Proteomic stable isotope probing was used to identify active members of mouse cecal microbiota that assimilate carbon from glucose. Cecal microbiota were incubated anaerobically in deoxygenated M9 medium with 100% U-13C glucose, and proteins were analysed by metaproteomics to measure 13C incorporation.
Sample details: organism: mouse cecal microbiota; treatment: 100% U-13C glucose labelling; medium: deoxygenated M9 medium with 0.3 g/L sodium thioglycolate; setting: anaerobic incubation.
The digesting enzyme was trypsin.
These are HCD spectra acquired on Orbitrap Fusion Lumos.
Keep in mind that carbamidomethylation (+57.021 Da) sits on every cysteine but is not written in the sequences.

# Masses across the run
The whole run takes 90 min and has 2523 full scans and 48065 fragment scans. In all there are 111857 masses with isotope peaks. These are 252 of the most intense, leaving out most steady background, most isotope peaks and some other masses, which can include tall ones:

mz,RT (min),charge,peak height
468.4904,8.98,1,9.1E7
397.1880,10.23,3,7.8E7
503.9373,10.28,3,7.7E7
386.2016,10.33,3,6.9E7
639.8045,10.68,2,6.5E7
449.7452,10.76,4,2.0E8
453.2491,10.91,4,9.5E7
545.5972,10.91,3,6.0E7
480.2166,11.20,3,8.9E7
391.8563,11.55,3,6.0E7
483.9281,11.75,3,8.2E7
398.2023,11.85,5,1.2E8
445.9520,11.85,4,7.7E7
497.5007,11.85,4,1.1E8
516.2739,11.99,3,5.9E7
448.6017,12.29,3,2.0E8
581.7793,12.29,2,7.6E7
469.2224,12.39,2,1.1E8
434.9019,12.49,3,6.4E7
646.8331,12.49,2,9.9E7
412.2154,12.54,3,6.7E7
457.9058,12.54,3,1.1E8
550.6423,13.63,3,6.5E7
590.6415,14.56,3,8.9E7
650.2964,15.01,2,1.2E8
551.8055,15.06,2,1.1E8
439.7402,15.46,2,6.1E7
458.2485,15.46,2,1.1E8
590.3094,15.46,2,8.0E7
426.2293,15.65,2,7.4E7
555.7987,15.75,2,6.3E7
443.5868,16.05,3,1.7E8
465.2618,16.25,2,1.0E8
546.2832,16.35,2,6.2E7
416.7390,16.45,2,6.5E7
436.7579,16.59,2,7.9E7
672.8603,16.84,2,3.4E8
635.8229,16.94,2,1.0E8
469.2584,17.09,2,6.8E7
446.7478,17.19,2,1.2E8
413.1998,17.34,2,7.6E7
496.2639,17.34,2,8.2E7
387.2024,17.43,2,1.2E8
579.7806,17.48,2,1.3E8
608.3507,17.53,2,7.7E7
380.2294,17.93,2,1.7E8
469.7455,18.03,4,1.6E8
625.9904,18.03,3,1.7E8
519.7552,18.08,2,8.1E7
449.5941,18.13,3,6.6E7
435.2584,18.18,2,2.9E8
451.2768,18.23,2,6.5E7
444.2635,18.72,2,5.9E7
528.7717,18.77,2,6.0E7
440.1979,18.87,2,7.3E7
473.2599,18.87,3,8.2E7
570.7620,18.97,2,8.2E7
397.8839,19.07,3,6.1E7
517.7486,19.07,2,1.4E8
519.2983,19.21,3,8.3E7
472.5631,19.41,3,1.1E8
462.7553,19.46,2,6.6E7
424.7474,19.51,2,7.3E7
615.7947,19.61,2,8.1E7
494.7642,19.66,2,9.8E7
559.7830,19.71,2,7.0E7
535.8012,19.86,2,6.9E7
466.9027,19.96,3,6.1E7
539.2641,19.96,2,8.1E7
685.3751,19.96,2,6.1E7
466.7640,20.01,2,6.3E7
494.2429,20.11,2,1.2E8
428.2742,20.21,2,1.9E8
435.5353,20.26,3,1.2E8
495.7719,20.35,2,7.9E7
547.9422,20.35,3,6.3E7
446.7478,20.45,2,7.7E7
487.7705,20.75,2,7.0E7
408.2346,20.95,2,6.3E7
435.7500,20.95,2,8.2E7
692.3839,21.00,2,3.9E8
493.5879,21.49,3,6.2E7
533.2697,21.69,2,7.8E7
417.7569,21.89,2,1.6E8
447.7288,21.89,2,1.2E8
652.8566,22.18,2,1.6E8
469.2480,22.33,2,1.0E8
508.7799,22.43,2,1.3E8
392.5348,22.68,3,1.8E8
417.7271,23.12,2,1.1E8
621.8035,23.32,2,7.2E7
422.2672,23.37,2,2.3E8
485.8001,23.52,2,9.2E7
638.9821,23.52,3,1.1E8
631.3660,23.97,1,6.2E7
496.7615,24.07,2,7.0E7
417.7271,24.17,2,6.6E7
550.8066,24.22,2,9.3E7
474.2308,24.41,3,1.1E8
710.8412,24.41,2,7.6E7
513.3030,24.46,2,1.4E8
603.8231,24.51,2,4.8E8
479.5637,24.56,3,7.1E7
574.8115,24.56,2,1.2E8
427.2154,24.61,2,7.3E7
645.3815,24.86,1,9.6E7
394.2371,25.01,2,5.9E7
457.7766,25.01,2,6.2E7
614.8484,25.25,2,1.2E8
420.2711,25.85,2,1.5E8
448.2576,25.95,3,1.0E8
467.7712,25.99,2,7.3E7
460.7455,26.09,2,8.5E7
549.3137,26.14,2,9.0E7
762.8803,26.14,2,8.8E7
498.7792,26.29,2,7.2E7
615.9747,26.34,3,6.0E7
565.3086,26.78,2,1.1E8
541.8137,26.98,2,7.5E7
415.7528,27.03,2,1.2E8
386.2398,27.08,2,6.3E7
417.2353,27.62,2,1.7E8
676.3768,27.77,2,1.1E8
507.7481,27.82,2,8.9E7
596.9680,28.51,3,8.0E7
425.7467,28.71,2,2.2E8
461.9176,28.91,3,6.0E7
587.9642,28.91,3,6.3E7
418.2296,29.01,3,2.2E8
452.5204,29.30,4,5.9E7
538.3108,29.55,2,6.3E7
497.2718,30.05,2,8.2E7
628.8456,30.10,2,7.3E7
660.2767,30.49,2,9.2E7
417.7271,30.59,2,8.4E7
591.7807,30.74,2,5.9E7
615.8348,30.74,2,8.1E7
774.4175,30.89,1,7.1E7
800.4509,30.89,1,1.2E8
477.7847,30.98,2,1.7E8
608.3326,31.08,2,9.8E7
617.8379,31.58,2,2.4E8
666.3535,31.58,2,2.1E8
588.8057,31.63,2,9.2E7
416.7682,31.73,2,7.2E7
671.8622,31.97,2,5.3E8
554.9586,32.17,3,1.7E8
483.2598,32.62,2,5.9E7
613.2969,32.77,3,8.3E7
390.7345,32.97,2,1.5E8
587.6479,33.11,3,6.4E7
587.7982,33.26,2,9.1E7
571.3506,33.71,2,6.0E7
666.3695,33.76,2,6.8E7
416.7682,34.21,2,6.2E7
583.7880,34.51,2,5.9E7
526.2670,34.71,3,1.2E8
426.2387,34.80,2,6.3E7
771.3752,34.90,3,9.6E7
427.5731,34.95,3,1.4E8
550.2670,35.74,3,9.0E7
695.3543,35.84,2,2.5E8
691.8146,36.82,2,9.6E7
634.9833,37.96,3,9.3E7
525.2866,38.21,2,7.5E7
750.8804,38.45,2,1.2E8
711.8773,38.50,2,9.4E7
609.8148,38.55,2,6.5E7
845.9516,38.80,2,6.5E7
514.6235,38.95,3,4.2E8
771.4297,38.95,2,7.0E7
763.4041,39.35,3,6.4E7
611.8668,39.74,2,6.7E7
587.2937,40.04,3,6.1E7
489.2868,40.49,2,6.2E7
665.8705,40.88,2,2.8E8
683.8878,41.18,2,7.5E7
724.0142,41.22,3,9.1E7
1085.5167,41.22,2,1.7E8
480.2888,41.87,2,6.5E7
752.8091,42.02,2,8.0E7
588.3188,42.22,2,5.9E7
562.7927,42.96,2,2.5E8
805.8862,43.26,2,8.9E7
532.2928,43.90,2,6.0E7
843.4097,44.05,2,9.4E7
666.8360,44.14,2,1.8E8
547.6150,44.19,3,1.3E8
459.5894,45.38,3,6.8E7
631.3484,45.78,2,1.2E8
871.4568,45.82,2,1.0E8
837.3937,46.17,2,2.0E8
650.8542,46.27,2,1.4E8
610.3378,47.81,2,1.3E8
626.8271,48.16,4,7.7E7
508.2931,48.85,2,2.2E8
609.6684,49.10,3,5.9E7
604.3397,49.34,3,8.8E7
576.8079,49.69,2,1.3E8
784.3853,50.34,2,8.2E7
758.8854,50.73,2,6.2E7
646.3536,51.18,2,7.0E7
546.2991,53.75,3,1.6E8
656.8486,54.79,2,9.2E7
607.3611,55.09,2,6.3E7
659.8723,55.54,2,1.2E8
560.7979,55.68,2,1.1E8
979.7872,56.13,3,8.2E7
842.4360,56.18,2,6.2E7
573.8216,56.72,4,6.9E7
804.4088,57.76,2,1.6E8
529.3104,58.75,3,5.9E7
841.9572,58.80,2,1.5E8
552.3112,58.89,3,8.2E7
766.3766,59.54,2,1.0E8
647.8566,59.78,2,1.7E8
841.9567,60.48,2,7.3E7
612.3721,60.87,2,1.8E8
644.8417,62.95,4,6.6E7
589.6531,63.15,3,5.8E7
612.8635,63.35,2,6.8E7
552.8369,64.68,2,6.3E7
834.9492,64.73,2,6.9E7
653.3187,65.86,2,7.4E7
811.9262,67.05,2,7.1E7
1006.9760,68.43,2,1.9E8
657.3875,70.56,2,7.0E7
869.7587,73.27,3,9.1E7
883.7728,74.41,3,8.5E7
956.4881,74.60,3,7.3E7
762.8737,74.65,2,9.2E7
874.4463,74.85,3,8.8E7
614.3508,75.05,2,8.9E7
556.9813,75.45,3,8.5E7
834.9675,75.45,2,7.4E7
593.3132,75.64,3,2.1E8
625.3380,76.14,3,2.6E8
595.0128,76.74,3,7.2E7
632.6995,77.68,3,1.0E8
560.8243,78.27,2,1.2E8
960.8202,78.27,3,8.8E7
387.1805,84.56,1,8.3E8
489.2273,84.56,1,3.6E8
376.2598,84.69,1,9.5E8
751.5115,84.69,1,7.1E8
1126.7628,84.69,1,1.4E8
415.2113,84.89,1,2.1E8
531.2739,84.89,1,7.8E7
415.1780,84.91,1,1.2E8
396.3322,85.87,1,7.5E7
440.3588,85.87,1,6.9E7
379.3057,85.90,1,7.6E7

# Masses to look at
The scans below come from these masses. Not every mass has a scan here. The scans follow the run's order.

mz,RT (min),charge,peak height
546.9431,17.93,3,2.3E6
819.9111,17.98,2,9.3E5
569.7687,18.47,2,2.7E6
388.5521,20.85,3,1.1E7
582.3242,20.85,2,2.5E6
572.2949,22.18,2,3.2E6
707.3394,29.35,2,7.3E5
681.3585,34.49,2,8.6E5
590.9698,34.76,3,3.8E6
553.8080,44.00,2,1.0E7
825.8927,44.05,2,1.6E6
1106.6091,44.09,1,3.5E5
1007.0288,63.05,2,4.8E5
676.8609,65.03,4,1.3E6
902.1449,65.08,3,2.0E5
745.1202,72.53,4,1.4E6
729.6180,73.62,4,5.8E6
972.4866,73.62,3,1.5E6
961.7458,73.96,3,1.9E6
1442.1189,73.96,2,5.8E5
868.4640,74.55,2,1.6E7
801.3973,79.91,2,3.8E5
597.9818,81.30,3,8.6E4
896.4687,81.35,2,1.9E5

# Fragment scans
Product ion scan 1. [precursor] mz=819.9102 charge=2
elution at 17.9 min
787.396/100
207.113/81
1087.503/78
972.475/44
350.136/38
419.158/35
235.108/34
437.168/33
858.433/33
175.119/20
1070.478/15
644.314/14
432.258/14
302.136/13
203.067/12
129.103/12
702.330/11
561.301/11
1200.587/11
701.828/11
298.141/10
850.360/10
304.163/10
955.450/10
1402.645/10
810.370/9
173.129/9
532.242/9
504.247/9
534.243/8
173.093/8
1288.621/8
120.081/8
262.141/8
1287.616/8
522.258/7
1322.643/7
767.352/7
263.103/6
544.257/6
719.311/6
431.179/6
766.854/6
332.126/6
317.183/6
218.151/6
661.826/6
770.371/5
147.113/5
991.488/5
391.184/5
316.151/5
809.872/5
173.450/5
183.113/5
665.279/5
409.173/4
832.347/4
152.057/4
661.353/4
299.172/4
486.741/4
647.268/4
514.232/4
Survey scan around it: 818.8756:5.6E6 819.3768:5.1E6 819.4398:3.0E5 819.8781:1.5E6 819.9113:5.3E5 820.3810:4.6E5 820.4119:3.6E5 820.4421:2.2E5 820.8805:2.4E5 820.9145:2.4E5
Peak identities:
- y1-18, 129.103
- y1, 147.113
- y2, 218.151
- b3-18, 299.172
- b3, 317.183
- y7, 661.353
- y13^2, 661.826
- b14-18^2, 702.330
- y10, 991.488
- y13, 1322.643
ID: KSTPYAAQMAAETAAK
Match probability: 0.85

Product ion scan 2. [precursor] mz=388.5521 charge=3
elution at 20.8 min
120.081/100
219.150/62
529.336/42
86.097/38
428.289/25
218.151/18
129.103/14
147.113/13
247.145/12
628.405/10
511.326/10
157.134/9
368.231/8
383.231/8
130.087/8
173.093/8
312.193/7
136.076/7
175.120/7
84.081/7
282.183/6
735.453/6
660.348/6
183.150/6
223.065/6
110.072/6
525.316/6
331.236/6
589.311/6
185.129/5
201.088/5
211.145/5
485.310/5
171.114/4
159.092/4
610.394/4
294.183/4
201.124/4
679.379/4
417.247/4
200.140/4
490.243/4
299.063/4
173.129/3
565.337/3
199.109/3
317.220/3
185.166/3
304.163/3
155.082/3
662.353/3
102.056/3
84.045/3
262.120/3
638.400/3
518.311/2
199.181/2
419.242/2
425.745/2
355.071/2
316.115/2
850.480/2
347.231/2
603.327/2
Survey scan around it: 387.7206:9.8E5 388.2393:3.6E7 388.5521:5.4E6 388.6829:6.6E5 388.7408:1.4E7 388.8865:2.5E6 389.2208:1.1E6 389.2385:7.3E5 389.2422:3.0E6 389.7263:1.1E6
Peak identities:
- immonium E-18, 84.045
- immonium K-17, 84.081
- immonium L/I, 86.097
- immonium E, 102.056
- immonium H, 110.072
- y1-18, 129.103
- y1-17, 130.087
- y1, 147.113
- a2, 157.134
- b2, 185.129
- y2-18, 200.140
- y2-17, 201.124
- y2, 218.151
- int. AED, 316.115
- y3, 317.220
- y7^2, 368.231
- int. PLHA, 419.242
- y8^2, 425.745
- int. PLHAV, 518.311
- y5, 525.316
- y6, 638.400
- y7, 735.453
- y8, 850.480
ID: IAEDPLHAVAK
Match probability: 0.99

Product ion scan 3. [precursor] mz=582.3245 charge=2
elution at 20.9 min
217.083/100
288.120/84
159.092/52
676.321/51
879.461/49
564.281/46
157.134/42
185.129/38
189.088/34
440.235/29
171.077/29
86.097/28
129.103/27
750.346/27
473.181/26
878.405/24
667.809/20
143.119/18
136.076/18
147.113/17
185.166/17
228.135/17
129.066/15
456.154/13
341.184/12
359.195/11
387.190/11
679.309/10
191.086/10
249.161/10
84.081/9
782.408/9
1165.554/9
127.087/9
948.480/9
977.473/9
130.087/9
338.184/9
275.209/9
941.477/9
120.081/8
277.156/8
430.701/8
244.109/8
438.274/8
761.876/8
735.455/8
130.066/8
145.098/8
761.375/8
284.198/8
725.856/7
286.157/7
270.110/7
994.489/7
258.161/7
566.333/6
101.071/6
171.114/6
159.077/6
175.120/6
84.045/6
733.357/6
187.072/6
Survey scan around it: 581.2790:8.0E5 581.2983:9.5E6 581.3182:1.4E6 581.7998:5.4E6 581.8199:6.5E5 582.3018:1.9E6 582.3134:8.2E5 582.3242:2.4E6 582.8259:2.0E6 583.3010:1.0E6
Same neutral mass as scan 2, in a different charge state and at about the same time. Shared peaks include that scan's b2, y1 and y7.
Peak identities:
- immonium E-18, 84.045
- immonium K-17, 84.081
- immonium L/I, 86.097
- y1-18, 129.103
- y1-17, 130.087
- y1, 147.113
- a2, 157.134
- b2, 185.129
- y7, 735.455
ID: IAEDPLHAVAK
Match probability: 0.90

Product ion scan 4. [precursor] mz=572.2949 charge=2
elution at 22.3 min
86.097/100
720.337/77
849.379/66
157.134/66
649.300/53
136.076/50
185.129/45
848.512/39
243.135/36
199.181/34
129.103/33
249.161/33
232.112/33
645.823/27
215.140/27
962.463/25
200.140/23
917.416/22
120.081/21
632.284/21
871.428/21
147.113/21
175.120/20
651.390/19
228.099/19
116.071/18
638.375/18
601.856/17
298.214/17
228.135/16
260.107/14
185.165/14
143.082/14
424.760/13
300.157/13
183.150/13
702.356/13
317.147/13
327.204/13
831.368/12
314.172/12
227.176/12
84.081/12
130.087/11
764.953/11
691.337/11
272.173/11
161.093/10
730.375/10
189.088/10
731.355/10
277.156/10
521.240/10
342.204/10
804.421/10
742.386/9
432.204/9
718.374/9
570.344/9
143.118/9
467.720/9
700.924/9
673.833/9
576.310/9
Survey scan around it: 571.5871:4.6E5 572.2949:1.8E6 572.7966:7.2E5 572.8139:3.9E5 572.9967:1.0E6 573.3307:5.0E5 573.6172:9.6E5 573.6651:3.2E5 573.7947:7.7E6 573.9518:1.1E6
Peak identities: -
ID: not identified

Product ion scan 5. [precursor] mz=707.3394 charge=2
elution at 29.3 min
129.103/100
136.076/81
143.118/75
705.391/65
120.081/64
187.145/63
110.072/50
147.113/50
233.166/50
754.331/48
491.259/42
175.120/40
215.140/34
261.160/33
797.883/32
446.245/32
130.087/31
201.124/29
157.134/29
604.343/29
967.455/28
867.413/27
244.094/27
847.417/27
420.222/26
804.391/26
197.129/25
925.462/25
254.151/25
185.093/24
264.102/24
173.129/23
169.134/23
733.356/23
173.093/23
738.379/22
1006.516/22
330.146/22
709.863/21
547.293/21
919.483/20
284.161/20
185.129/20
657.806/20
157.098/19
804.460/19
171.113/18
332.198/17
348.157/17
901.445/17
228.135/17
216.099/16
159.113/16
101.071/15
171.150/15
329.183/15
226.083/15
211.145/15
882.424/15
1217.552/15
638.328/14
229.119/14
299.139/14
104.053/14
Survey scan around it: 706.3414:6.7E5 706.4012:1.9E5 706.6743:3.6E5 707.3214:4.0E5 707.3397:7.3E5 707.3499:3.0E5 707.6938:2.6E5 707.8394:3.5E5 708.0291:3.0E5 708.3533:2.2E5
Peak identities:
- immonium M, 104.053
- y1-18, 129.103
- y1-17, 130.087
- immonium Y, 136.076
- y1, 147.113
- a2, 169.134
- b2, 197.129
- b3, 284.161
- int. PSY-18, 330.146
- int. PSY, 348.157
- y4, 446.245
- y5, 547.293
- y12^2, 657.806
- y7, 733.356
- y8, 804.391
- y9, 967.455
- y11, 1217.552
ID: VPSYYAADTPAMK
Match probability: 0.99

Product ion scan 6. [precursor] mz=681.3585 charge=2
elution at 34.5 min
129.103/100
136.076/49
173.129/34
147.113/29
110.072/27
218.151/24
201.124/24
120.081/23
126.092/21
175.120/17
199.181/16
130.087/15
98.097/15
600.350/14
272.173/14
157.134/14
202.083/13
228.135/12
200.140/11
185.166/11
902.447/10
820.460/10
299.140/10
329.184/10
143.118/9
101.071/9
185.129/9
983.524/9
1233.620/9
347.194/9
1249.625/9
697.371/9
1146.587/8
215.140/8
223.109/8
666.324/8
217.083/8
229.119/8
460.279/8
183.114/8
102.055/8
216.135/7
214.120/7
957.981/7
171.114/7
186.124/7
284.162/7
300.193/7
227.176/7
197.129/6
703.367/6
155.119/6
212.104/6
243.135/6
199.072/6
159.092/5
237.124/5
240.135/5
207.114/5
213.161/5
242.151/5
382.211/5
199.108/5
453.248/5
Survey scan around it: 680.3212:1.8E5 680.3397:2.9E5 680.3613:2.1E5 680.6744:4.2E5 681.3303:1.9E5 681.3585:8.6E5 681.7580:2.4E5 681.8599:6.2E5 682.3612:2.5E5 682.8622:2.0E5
Peak identities:
- immonium E, 102.055
- immonium F, 120.081
- y1-18, 129.103
- y1-17, 130.087
- immonium Y, 136.076
- y1, 147.113
- b2-17, 199.108
- y2-18, 200.140
- y2-17, 201.124
- b2, 216.135
- y2, 218.151
- y3-18, 329.184
- y3, 347.194
- y4, 460.279
- y7, 820.460
- b7, 902.447
- y8, 983.524
- y9, 1146.587
- y10, 1233.620
ID: KSYYFNVIEAK
Match probability: 0.99

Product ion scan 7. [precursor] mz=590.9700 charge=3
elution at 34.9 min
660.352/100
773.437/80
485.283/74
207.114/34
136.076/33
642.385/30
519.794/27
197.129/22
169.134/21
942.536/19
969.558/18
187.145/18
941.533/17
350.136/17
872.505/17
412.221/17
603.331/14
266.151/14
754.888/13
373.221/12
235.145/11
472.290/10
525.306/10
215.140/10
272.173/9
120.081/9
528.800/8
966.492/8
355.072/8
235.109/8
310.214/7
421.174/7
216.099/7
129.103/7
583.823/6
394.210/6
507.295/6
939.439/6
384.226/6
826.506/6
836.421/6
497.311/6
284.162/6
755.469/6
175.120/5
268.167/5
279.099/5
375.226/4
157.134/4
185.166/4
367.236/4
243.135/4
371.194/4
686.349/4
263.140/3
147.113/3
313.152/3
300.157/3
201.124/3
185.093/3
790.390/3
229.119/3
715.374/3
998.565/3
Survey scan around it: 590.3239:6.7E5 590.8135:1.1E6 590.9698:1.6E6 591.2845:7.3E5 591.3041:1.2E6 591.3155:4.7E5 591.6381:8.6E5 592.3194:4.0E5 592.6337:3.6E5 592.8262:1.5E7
Peak identities:
- immonium Y, 136.076
- y1, 175.120
- a2, 235.145
- b2, 263.140
- y7, 715.374
- y15^2, 754.888
- y16^2, 836.421
- y10, 998.565
ID: VYAACAHGILSGPAIDR
Match probability: 0.90

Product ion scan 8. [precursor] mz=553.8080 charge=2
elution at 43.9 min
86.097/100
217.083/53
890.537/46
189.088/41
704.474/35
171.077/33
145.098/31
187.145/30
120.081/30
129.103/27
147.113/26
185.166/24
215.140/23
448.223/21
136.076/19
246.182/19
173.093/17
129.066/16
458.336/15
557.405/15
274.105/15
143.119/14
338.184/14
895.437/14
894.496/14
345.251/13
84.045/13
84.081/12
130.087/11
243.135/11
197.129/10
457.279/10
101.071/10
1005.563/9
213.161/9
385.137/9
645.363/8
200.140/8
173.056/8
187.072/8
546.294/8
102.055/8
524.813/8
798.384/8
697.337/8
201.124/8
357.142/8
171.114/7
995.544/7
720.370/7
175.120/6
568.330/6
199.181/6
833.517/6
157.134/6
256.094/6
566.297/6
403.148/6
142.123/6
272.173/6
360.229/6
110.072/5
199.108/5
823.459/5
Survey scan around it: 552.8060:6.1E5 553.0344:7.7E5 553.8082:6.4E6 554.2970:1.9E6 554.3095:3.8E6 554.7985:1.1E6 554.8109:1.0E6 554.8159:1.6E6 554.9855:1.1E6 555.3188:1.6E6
Peak identities:
- immonium E-18, 84.045
- immonium K-17, 84.081
- immonium L/I, 86.097
- immonium E, 102.055
- immonium F, 120.081
- y1-18, 129.103
- y1-17, 130.087
- y1, 147.113
- int. DG, 173.056
- int. VL-28, 185.166
- int. GE, 187.072
- a2, 189.088
- int. VL, 213.161
- b2, 217.083
- y2, 246.182
- b3-18, 256.094
- b3, 274.105
- y3, 345.251
- int. FVL, 360.229
- b4-18, 385.137
- b4, 403.148
- y4, 458.336
- y5, 557.405
- y6, 704.474
- y7, 833.517
- y8, 890.537
- y9, 1005.563
ID: TDGEFVLVVK
Match probability: 0.99

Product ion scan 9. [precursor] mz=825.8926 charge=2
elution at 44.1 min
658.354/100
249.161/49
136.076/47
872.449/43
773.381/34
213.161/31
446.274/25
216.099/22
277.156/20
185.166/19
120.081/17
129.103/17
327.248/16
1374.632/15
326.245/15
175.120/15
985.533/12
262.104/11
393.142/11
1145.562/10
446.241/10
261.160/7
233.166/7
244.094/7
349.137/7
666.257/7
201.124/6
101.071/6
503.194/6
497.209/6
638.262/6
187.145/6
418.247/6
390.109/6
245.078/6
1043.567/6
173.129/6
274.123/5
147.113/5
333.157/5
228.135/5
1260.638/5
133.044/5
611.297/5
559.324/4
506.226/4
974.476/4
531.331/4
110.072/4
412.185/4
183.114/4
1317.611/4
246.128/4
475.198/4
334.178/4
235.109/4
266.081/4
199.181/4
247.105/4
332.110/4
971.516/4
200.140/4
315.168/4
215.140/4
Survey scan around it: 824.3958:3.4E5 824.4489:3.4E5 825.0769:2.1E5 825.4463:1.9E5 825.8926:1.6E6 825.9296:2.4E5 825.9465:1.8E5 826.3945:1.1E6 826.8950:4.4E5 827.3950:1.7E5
Peak identities:
- immonium C(cam), 133.044
- immonium Y, 136.076
- y1, 175.120
- int. IV-28, 185.166
- int. TI-28, 187.145
- int. IV, 213.161
- int. TI, 215.140
- int. CI-28, 246.128
- a2, 249.161
- int. CI, 274.123
- b2, 277.156
- b3, 334.178
- int. GGDC, 390.109
- int. YGGD, 393.142
- y4, 446.274
- b5, 506.226
- a6, 638.262
- y6, 658.354
- b6, 666.257
- y7, 773.381
- y8, 872.449
- y9, 985.533
- y10, 1145.562
- y12, 1317.611
- y13, 1374.632
ID: IYGGDCIVDPDGTIR
Match probability: 0.99

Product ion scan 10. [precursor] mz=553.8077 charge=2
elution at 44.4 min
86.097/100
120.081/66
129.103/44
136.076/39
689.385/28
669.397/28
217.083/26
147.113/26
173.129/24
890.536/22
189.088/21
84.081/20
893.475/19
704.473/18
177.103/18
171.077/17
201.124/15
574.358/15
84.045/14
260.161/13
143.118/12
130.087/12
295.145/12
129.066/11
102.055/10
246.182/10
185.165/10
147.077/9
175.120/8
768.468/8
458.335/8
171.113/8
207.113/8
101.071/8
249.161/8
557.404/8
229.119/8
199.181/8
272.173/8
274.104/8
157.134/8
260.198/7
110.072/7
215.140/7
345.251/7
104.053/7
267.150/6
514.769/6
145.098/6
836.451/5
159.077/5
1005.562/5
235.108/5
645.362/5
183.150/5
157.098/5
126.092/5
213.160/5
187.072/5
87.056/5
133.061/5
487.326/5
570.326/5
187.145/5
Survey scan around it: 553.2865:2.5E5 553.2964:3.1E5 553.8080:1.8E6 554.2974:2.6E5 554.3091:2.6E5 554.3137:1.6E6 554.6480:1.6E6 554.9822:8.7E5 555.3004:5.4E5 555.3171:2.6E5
The same precursor as scan 8 and at about the same time. Recurring here: that scan's y1, y2, y3, y4, y5, y6, y8 and y9.
Peak identities:
- immonium E-18, 84.045
- immonium K-17, 84.081
- immonium L/I, 86.097
- immonium E, 102.055
- immonium F, 120.081
- y1-18, 129.103
- y1-17, 130.087
- y1, 147.113
- a2, 189.088
- b2, 217.083
- y2, 246.182
- b3, 274.104
- y3, 345.251
- y4, 458.335
- y5, 557.404
- y6, 704.473
- y8, 890.536
- y9, 1005.562
ID: TDGEFVLVVK
Match probability: 0.99

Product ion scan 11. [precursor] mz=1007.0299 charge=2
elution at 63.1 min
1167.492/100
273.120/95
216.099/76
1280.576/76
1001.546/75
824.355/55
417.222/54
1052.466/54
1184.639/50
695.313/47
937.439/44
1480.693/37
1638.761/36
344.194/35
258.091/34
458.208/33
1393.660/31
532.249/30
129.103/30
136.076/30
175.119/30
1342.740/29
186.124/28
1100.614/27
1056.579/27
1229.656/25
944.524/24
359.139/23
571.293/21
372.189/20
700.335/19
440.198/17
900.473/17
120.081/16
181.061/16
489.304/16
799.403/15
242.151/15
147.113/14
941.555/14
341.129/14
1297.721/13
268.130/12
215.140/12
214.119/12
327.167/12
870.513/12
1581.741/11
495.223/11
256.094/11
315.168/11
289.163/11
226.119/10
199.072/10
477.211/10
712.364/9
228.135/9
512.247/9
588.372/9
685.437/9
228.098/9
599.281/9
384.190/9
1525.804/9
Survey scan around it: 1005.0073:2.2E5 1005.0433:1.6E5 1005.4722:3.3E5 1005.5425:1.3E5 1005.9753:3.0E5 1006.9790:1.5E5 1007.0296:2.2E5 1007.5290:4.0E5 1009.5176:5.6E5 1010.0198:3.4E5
Peak identities:
- y1-18, 129.103
- y1, 147.113
- a2, 186.124
- b2, 214.119
- y4, 489.304
- y5, 588.372
- y16^2, 900.473
- y8, 944.524
- y9, 1001.546
- y10, 1100.614
- y11, 1229.656
- y12, 1342.740
ID: NVPCTVIEVGPCVVTQIK
Match probability: 0.99

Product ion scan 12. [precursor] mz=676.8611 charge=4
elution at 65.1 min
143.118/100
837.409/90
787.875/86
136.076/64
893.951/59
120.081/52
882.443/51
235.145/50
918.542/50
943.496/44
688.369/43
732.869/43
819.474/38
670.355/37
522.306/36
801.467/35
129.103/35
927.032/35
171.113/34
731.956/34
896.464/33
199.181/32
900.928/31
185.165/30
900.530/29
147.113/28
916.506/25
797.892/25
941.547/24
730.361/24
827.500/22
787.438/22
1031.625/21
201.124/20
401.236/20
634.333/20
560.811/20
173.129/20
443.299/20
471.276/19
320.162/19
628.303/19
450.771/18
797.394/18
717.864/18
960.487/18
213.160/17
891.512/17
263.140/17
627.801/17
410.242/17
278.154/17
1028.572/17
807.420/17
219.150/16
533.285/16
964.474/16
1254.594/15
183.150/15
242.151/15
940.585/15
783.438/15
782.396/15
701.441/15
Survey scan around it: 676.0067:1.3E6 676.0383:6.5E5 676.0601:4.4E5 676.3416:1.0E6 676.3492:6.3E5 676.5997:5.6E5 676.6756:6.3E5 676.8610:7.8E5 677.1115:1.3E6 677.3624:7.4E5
Peak identities:
- y1-18, 129.103
- y1, 147.113
- a2, 173.129
- b2, 201.124
- y2, 278.154
- b8-18^2, 401.236
- b8^2, 410.242
- b9-18^2, 450.771
- b5, 522.306
- y6, 701.441
- y13^2, 730.361
- y14^2, 787.875
- b8-18, 801.467
- b8, 819.474
- y15^2, 837.409
- y16^2, 893.951
- b9-18, 900.530
- b9, 918.542
- b10, 1031.625
ID: VTLHAPVTVLVDDVDEEGNPVKVMK
Match probability: 0.90

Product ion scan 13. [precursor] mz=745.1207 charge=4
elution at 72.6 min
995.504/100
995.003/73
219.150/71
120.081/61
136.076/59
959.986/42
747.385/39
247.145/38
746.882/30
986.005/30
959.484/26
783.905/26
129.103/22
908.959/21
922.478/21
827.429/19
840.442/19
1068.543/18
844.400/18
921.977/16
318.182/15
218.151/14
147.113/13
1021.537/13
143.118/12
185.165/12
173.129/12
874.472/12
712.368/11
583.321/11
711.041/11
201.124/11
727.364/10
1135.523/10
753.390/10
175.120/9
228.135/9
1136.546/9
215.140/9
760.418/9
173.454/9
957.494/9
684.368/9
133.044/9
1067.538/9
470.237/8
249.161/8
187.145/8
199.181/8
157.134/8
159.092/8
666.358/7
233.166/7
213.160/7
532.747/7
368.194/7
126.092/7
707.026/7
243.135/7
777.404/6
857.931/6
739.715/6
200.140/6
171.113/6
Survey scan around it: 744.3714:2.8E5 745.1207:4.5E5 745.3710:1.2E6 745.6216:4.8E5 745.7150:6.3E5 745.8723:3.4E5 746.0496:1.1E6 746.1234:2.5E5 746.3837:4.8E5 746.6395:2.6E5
Peak identities:
- immonium F, 120.081
- y1-18, 129.103
- immonium C(cam), 133.044
- immonium Y, 136.076
- y1, 147.113
- y2-18, 200.140
- y2-17, 201.124
- y2, 218.151
- b4, 470.237
- b9^2, 532.747
- b5, 583.321
- b6-18, 666.358
- b6, 684.368
- y13^2, 727.364
- y14^2, 783.905
- y15^2, 840.442
- b7, 844.400
- y16^2, 921.977
- y16^2 isotope, 922.478
- y17^2, 957.494
- y18^2, 986.005
- y19^2, 1067.538
- b10, 1135.523
ID: RTPDITCYGAYILNEETGKTDTFLAK
Match probability: 0.90

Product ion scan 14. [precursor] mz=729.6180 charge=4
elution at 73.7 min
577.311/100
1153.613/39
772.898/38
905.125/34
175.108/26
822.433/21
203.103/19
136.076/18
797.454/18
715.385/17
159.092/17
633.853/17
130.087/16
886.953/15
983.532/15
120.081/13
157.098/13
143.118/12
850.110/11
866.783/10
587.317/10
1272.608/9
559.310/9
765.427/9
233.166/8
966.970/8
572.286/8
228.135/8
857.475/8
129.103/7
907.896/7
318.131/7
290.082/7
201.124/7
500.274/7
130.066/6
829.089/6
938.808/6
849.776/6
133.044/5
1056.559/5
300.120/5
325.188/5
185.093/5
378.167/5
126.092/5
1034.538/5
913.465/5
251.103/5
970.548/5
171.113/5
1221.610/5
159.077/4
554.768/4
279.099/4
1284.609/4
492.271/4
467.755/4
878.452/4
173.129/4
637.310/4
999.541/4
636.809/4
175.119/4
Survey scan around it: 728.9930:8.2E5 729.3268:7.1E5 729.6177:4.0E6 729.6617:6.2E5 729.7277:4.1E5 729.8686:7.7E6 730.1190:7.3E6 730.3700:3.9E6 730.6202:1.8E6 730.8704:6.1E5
Peak identities:
- immonium F, 120.081
- immonium C(cam), 133.044
- immonium Y, 136.076
- int. GT, 159.077
- immonium W, 159.092
- a2, 175.108
- y1, 175.119
- b2-18, 185.093
- b2, 203.103
- int. DY-28, 251.103
- int. DY, 279.099
- int. CE, 290.082
- b3-18, 300.120
- b3, 318.131
- int. VDY, 378.167
- b8^2, 492.271
- y9^2, 500.274
- b9^2, 572.286
- y11^2, 577.311
- b5, 587.317
- y12^2, 633.853
- b10^2, 636.809
- b10^2 isotope, 637.310
- y13^2, 715.385
- y7, 765.427
- y14^2, 772.898
- b7, 797.454
- y15^2, 822.433
- y21^3, 829.089
- y22^3, 866.783
- y16^2, 886.953
- y23^3, 905.125
- y24^3, 938.808
- y17^2, 966.970
- b8, 983.532
- y9, 999.541
- y10, 1056.559
- y11, 1153.613
- b10, 1272.608
ID: TTDIRPIWCEVDYLPGPHGTAIFTR
Match probability: 0.99

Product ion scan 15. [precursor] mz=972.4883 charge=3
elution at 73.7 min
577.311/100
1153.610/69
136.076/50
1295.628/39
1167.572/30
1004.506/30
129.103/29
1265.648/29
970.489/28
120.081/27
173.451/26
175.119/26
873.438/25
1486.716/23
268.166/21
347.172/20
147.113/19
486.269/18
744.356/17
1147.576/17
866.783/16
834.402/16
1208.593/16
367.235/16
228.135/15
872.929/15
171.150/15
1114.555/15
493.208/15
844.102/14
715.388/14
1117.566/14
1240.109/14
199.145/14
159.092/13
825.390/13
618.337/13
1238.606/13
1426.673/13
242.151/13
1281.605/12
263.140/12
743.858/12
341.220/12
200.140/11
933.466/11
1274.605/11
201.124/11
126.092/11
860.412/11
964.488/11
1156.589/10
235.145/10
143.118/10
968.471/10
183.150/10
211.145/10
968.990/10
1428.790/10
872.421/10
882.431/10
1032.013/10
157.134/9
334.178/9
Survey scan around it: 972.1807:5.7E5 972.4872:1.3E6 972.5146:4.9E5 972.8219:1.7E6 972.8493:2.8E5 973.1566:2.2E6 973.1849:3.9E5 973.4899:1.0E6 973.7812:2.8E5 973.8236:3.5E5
The same neutral mass as scan 14, at another charge and at about the same time. The peaks in common include scan 14's y1, y11, y11^2, y13^2 and y22^3.
Peak identities:
- immonium F, 120.081
- immonium Y, 136.076
- immonium W, 159.092
- y1, 175.119
- int. LPG, 268.166
- b6-17^2, 334.178
- int. TDIR, 486.269
- y11^2, 577.311
- y13^2, 715.388
- b12^2, 743.858
- b12^2 isotope, 744.356
- b13^2, 825.390
- y22^3, 866.783
- b14-18^2, 872.929
- b14-18^2 isotope, 873.438
- y11, 1153.610
- b22-17^2, 1238.606
- b12, 1486.716
ID: TTDIRPIWCEVDYLPGPHGTAIFTR
Match probability: 0.60

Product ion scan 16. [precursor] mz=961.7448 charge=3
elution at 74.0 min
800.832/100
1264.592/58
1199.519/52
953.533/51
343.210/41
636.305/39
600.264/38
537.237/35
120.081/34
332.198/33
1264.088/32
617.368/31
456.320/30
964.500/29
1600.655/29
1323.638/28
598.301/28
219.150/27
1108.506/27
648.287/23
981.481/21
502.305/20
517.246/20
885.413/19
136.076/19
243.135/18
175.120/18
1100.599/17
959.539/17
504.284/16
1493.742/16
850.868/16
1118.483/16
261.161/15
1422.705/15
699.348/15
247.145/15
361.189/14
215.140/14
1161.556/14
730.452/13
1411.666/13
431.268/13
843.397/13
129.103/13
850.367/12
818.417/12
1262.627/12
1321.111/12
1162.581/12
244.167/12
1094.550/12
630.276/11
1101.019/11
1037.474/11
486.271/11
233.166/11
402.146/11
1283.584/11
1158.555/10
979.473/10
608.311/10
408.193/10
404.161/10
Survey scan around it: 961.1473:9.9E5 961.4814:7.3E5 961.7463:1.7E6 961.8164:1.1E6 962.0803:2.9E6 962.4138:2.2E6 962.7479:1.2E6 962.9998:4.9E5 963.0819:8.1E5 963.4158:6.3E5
Peak identities:
- immonium F, 120.081
- immonium Y, 136.076
- y1, 175.120
- int. PGSC, 402.146
- b4, 404.161
- int. PYF, 408.193
- b5, 517.246
- int. PYFE, 537.237
- y4, 598.301
- y10^2, 600.264
- b6-18, 630.276
- int. PYFEV, 636.305
- b6, 648.287
- y5, 699.348
- y14^2, 800.832
- y15^2, 850.367
- y15^2 isotope, 850.868
- y7, 885.413
- y19^2, 1118.483
- y10, 1199.519
- b11, 1283.584
- y14, 1600.655
ID: GSQMLMPYFEVPGSCPGCGETPYYR
Match probability: 0.90

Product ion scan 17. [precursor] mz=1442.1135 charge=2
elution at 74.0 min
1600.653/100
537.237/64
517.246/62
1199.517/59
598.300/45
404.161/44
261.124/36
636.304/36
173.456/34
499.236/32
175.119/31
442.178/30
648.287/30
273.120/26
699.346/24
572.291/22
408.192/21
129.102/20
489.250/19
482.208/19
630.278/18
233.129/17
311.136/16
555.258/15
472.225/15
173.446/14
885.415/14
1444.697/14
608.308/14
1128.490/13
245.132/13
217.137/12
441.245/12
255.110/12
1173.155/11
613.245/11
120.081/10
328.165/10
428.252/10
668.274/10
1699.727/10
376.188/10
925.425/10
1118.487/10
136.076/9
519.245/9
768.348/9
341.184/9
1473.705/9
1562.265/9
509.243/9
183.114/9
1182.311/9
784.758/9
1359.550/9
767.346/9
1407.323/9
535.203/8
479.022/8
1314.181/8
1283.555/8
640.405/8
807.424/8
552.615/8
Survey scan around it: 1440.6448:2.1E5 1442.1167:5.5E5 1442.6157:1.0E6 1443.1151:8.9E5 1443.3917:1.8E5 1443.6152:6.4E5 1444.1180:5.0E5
The same neutral mass as scan 16, at another charge and at about the same time. Shared peaks include scan 16's b6, y1, y4, y5, y7, y10, y14 and y19^2.
Peak identities:
- immonium F, 120.081
- immonium Y, 136.076
- y1, 175.119
- int. ML-28, 217.137
- int. PY-28, 233.129
- int. ML, 245.132
- b3-18, 255.110
- int. PY, 261.124
- b3, 273.120
- int. VPGS, 341.184
- int. FEV, 376.188
- b4, 404.161
- int. PYF, 408.192
- a5, 489.250
- b5-18, 499.236
- b5, 517.246
- int. PYFE, 537.237
- y4, 598.300
- b6-18, 630.278
- int. PYFEV, 636.304
- b6, 648.287
- y5, 699.346
- y7, 885.415
- y19^2, 1118.487
- y10, 1199.517
- y11, 1359.550
- y14, 1600.653
- y15, 1699.727
ID: GSQMLMPYFEVPGSCPGCGETPYYR
Match probability: 0.99

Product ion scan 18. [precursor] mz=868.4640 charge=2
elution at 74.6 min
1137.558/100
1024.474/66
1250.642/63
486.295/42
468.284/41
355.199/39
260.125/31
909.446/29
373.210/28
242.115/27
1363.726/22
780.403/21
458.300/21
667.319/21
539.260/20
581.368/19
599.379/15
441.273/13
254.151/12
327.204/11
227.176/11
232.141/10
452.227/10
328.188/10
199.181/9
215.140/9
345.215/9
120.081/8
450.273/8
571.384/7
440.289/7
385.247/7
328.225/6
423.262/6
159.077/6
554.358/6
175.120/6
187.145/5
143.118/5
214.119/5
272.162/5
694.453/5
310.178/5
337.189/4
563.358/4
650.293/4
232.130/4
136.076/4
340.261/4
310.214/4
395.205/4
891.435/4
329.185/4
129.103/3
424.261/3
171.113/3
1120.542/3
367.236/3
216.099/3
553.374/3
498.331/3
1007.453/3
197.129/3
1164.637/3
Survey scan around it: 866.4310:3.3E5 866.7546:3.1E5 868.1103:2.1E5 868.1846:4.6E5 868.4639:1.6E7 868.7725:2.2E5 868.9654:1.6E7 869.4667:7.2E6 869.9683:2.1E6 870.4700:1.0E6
Peak identities:
- immonium Y, 136.076
- b2, 159.077
- y1, 175.120
- int. TL-28, 187.145
- int. TL-18, 197.129
- int. LL-28, 199.181
- int. TL, 215.140
- int. QS, 216.099
- int. LL, 227.176
- a3, 232.130
- y2, 232.141
- b3-18, 242.115
- int. GTL-18, 254.151
- b3, 260.125
- int. GTL, 272.162
- int. TLL-18, 310.214
- int. TLL, 328.225
- int. IQS, 329.185
- int. LLI, 340.261
- a4, 345.215
- b4-18, 355.199
- b4, 373.210
- int. GTLL, 385.247
- y3, 395.205
- y4, 452.227
- a5, 458.300
- b5-18, 468.284
- b5, 486.295
- y5, 539.260
- a6, 571.384
- b6-18, 581.368
- b6, 599.379
- y6-17, 650.293
- y6, 667.319
- b7-18, 694.453
- y7, 780.403
- y8-18, 891.435
- y8, 909.446
- y9-17, 1007.453
- y9, 1024.474
- y10-17, 1120.542
- y10, 1137.558
- y11, 1250.642
- y12, 1363.726
ID: TGTLLILDEIQSGYGR
Match probability: 0.99

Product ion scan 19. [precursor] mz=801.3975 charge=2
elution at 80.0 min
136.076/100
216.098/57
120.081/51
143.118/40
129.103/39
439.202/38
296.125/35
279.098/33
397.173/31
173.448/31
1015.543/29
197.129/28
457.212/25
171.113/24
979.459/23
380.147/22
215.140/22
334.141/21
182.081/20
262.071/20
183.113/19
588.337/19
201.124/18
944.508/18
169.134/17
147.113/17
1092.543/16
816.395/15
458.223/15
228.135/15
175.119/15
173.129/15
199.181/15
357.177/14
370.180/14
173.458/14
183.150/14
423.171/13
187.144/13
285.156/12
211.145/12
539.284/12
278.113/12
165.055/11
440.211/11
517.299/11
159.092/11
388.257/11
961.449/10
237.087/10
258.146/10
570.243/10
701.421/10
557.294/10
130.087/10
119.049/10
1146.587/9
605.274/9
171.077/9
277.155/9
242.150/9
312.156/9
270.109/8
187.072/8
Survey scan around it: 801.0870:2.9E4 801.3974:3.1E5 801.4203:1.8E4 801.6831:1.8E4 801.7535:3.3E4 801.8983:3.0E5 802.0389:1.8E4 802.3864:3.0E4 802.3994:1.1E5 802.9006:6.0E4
Peak identities:
- immonium Y, 136.076
- a2, 143.118
- b2, 171.113
- y1, 182.081
- b3, 228.135
- y2-18, 278.113
- y2-17, 279.098
- y2, 296.125
- b4, 357.177
- y3-17, 380.147
- y3, 397.173
- int. MQY, 423.171
- b5-18, 440.211
- b5, 458.223
- b6-18, 539.284
- b6, 557.294
- b8, 816.395
- b9-18, 961.449
- b9, 979.459
- b10, 1092.543
ID: AVGETVMQYLITNY
Match probability: 0.99

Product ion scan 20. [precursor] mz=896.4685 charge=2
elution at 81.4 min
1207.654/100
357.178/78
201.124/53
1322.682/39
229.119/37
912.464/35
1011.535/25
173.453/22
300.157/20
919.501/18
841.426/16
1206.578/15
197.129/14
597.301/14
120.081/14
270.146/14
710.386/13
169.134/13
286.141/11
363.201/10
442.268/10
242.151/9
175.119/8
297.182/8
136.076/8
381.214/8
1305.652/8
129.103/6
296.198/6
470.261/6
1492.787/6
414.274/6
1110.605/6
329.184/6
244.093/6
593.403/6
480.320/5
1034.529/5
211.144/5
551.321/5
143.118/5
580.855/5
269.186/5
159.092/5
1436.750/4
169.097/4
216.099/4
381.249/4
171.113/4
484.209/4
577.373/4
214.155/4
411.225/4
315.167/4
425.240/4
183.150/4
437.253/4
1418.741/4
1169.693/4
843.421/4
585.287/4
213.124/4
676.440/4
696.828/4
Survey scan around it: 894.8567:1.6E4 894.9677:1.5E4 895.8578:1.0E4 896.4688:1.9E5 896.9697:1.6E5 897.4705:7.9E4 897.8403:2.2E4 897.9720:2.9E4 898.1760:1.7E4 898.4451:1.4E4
Peak identities:
- immonium F, 120.081
- int. GL-28, 143.118
- int. PV-28, 169.134
- int. GL, 171.113
- y1, 175.119
- int. PV, 197.129
- a2, 201.124
- b2, 229.119
- int. IAG, 242.151
- int. GLD, 286.141
- int. PVV, 296.198
- b3, 300.157
- a4, 329.184
- b4, 357.178
- y3, 363.201
- int. DPVV, 411.225
- int. LDPV, 425.240
- a5, 442.268
- b5, 470.261
- b6, 585.287
- y5, 597.301
- y6, 710.386
- y7, 841.426
- y8, 912.464
- y9, 1011.535
- y10, 1110.605
- y11, 1207.654
- y12-17, 1305.652
- y12, 1322.682
- y13-17, 1418.741
- y14, 1492.787
ID: DIAGLDPVVAMLSFSTR
Match probability: 0.99

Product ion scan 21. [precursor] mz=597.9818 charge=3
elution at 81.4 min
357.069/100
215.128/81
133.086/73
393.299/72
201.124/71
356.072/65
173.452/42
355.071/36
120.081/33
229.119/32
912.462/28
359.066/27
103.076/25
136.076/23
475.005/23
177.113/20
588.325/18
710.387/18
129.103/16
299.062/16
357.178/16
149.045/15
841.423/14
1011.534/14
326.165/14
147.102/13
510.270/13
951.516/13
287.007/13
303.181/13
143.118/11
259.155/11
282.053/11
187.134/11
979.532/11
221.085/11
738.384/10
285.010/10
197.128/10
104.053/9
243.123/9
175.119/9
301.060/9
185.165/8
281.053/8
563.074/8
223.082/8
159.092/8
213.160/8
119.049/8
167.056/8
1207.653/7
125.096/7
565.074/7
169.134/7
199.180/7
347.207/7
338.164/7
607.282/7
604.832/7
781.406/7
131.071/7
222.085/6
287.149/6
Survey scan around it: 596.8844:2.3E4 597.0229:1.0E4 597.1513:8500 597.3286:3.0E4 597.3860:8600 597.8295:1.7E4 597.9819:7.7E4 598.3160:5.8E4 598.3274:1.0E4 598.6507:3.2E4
The same neutral mass as scan 20, at another charge and at about the same time. The peaks in common include that scan's b2, b4, y1, y6, y7, y8, y9 and y11.
Peak identities:
- immonium M, 104.053
- immonium F, 120.081
- y1, 175.119
- a2, 201.124
- b2, 229.119
- b4, 357.178
- y4, 510.270
- y6, 710.387
- y14-17^2, 738.384
- b8, 781.406
- y7, 841.423
- y8, 912.462
- b10, 951.516
- y9, 1011.534
- y11, 1207.653
ID: DIAGLDPVVAMLSFSTR
Match probability: 0.99

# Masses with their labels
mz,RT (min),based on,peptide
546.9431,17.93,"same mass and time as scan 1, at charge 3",KSTPYAAQMAAETAAK
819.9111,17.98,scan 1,KSTPYAAQMAAETAAK
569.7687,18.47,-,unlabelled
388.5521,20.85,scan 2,IAEDPLHAVAK
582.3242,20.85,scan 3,IAEDPLHAVAK
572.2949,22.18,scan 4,unlabelled
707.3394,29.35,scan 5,VPSYYAADTPAMK
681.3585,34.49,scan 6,KSYYFNVIEAK
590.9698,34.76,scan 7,VYAACAHGILSGPAIDR
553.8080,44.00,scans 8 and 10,TDGEFVLVVK
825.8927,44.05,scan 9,IYGGDCIVDPDGTIR
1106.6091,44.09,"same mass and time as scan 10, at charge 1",TDGEFVLVVK
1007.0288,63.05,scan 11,NVPCTVIEVGPCVVTQIK
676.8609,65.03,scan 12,VTLHAPVTVLVDDVDEEGNPVKVMK
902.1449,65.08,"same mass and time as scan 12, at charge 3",VTLHAPVTVLVDDVDEEGNPVKVMK
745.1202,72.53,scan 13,RTPDITCYGAYILNEETGKTDTFLAK
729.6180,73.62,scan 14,TTDIRPIWCEVDYLPGPHGTAIFTR
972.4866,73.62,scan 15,TTDIRPIWCEVDYLPGPHGTAIFTR (uncertain)
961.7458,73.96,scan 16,GSQMLMPYFEVPGSCPGCGETPYYR
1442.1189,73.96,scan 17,GSQMLMPYFEVPGSCPGCGETPYYR
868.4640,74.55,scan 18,TGTLLILDEIQSGYGR
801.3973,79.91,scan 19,AVGETVMQYLITNY
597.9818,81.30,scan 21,DIAGLDPVVAMLSFSTR
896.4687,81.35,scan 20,DIAGLDPVVAMLSFSTR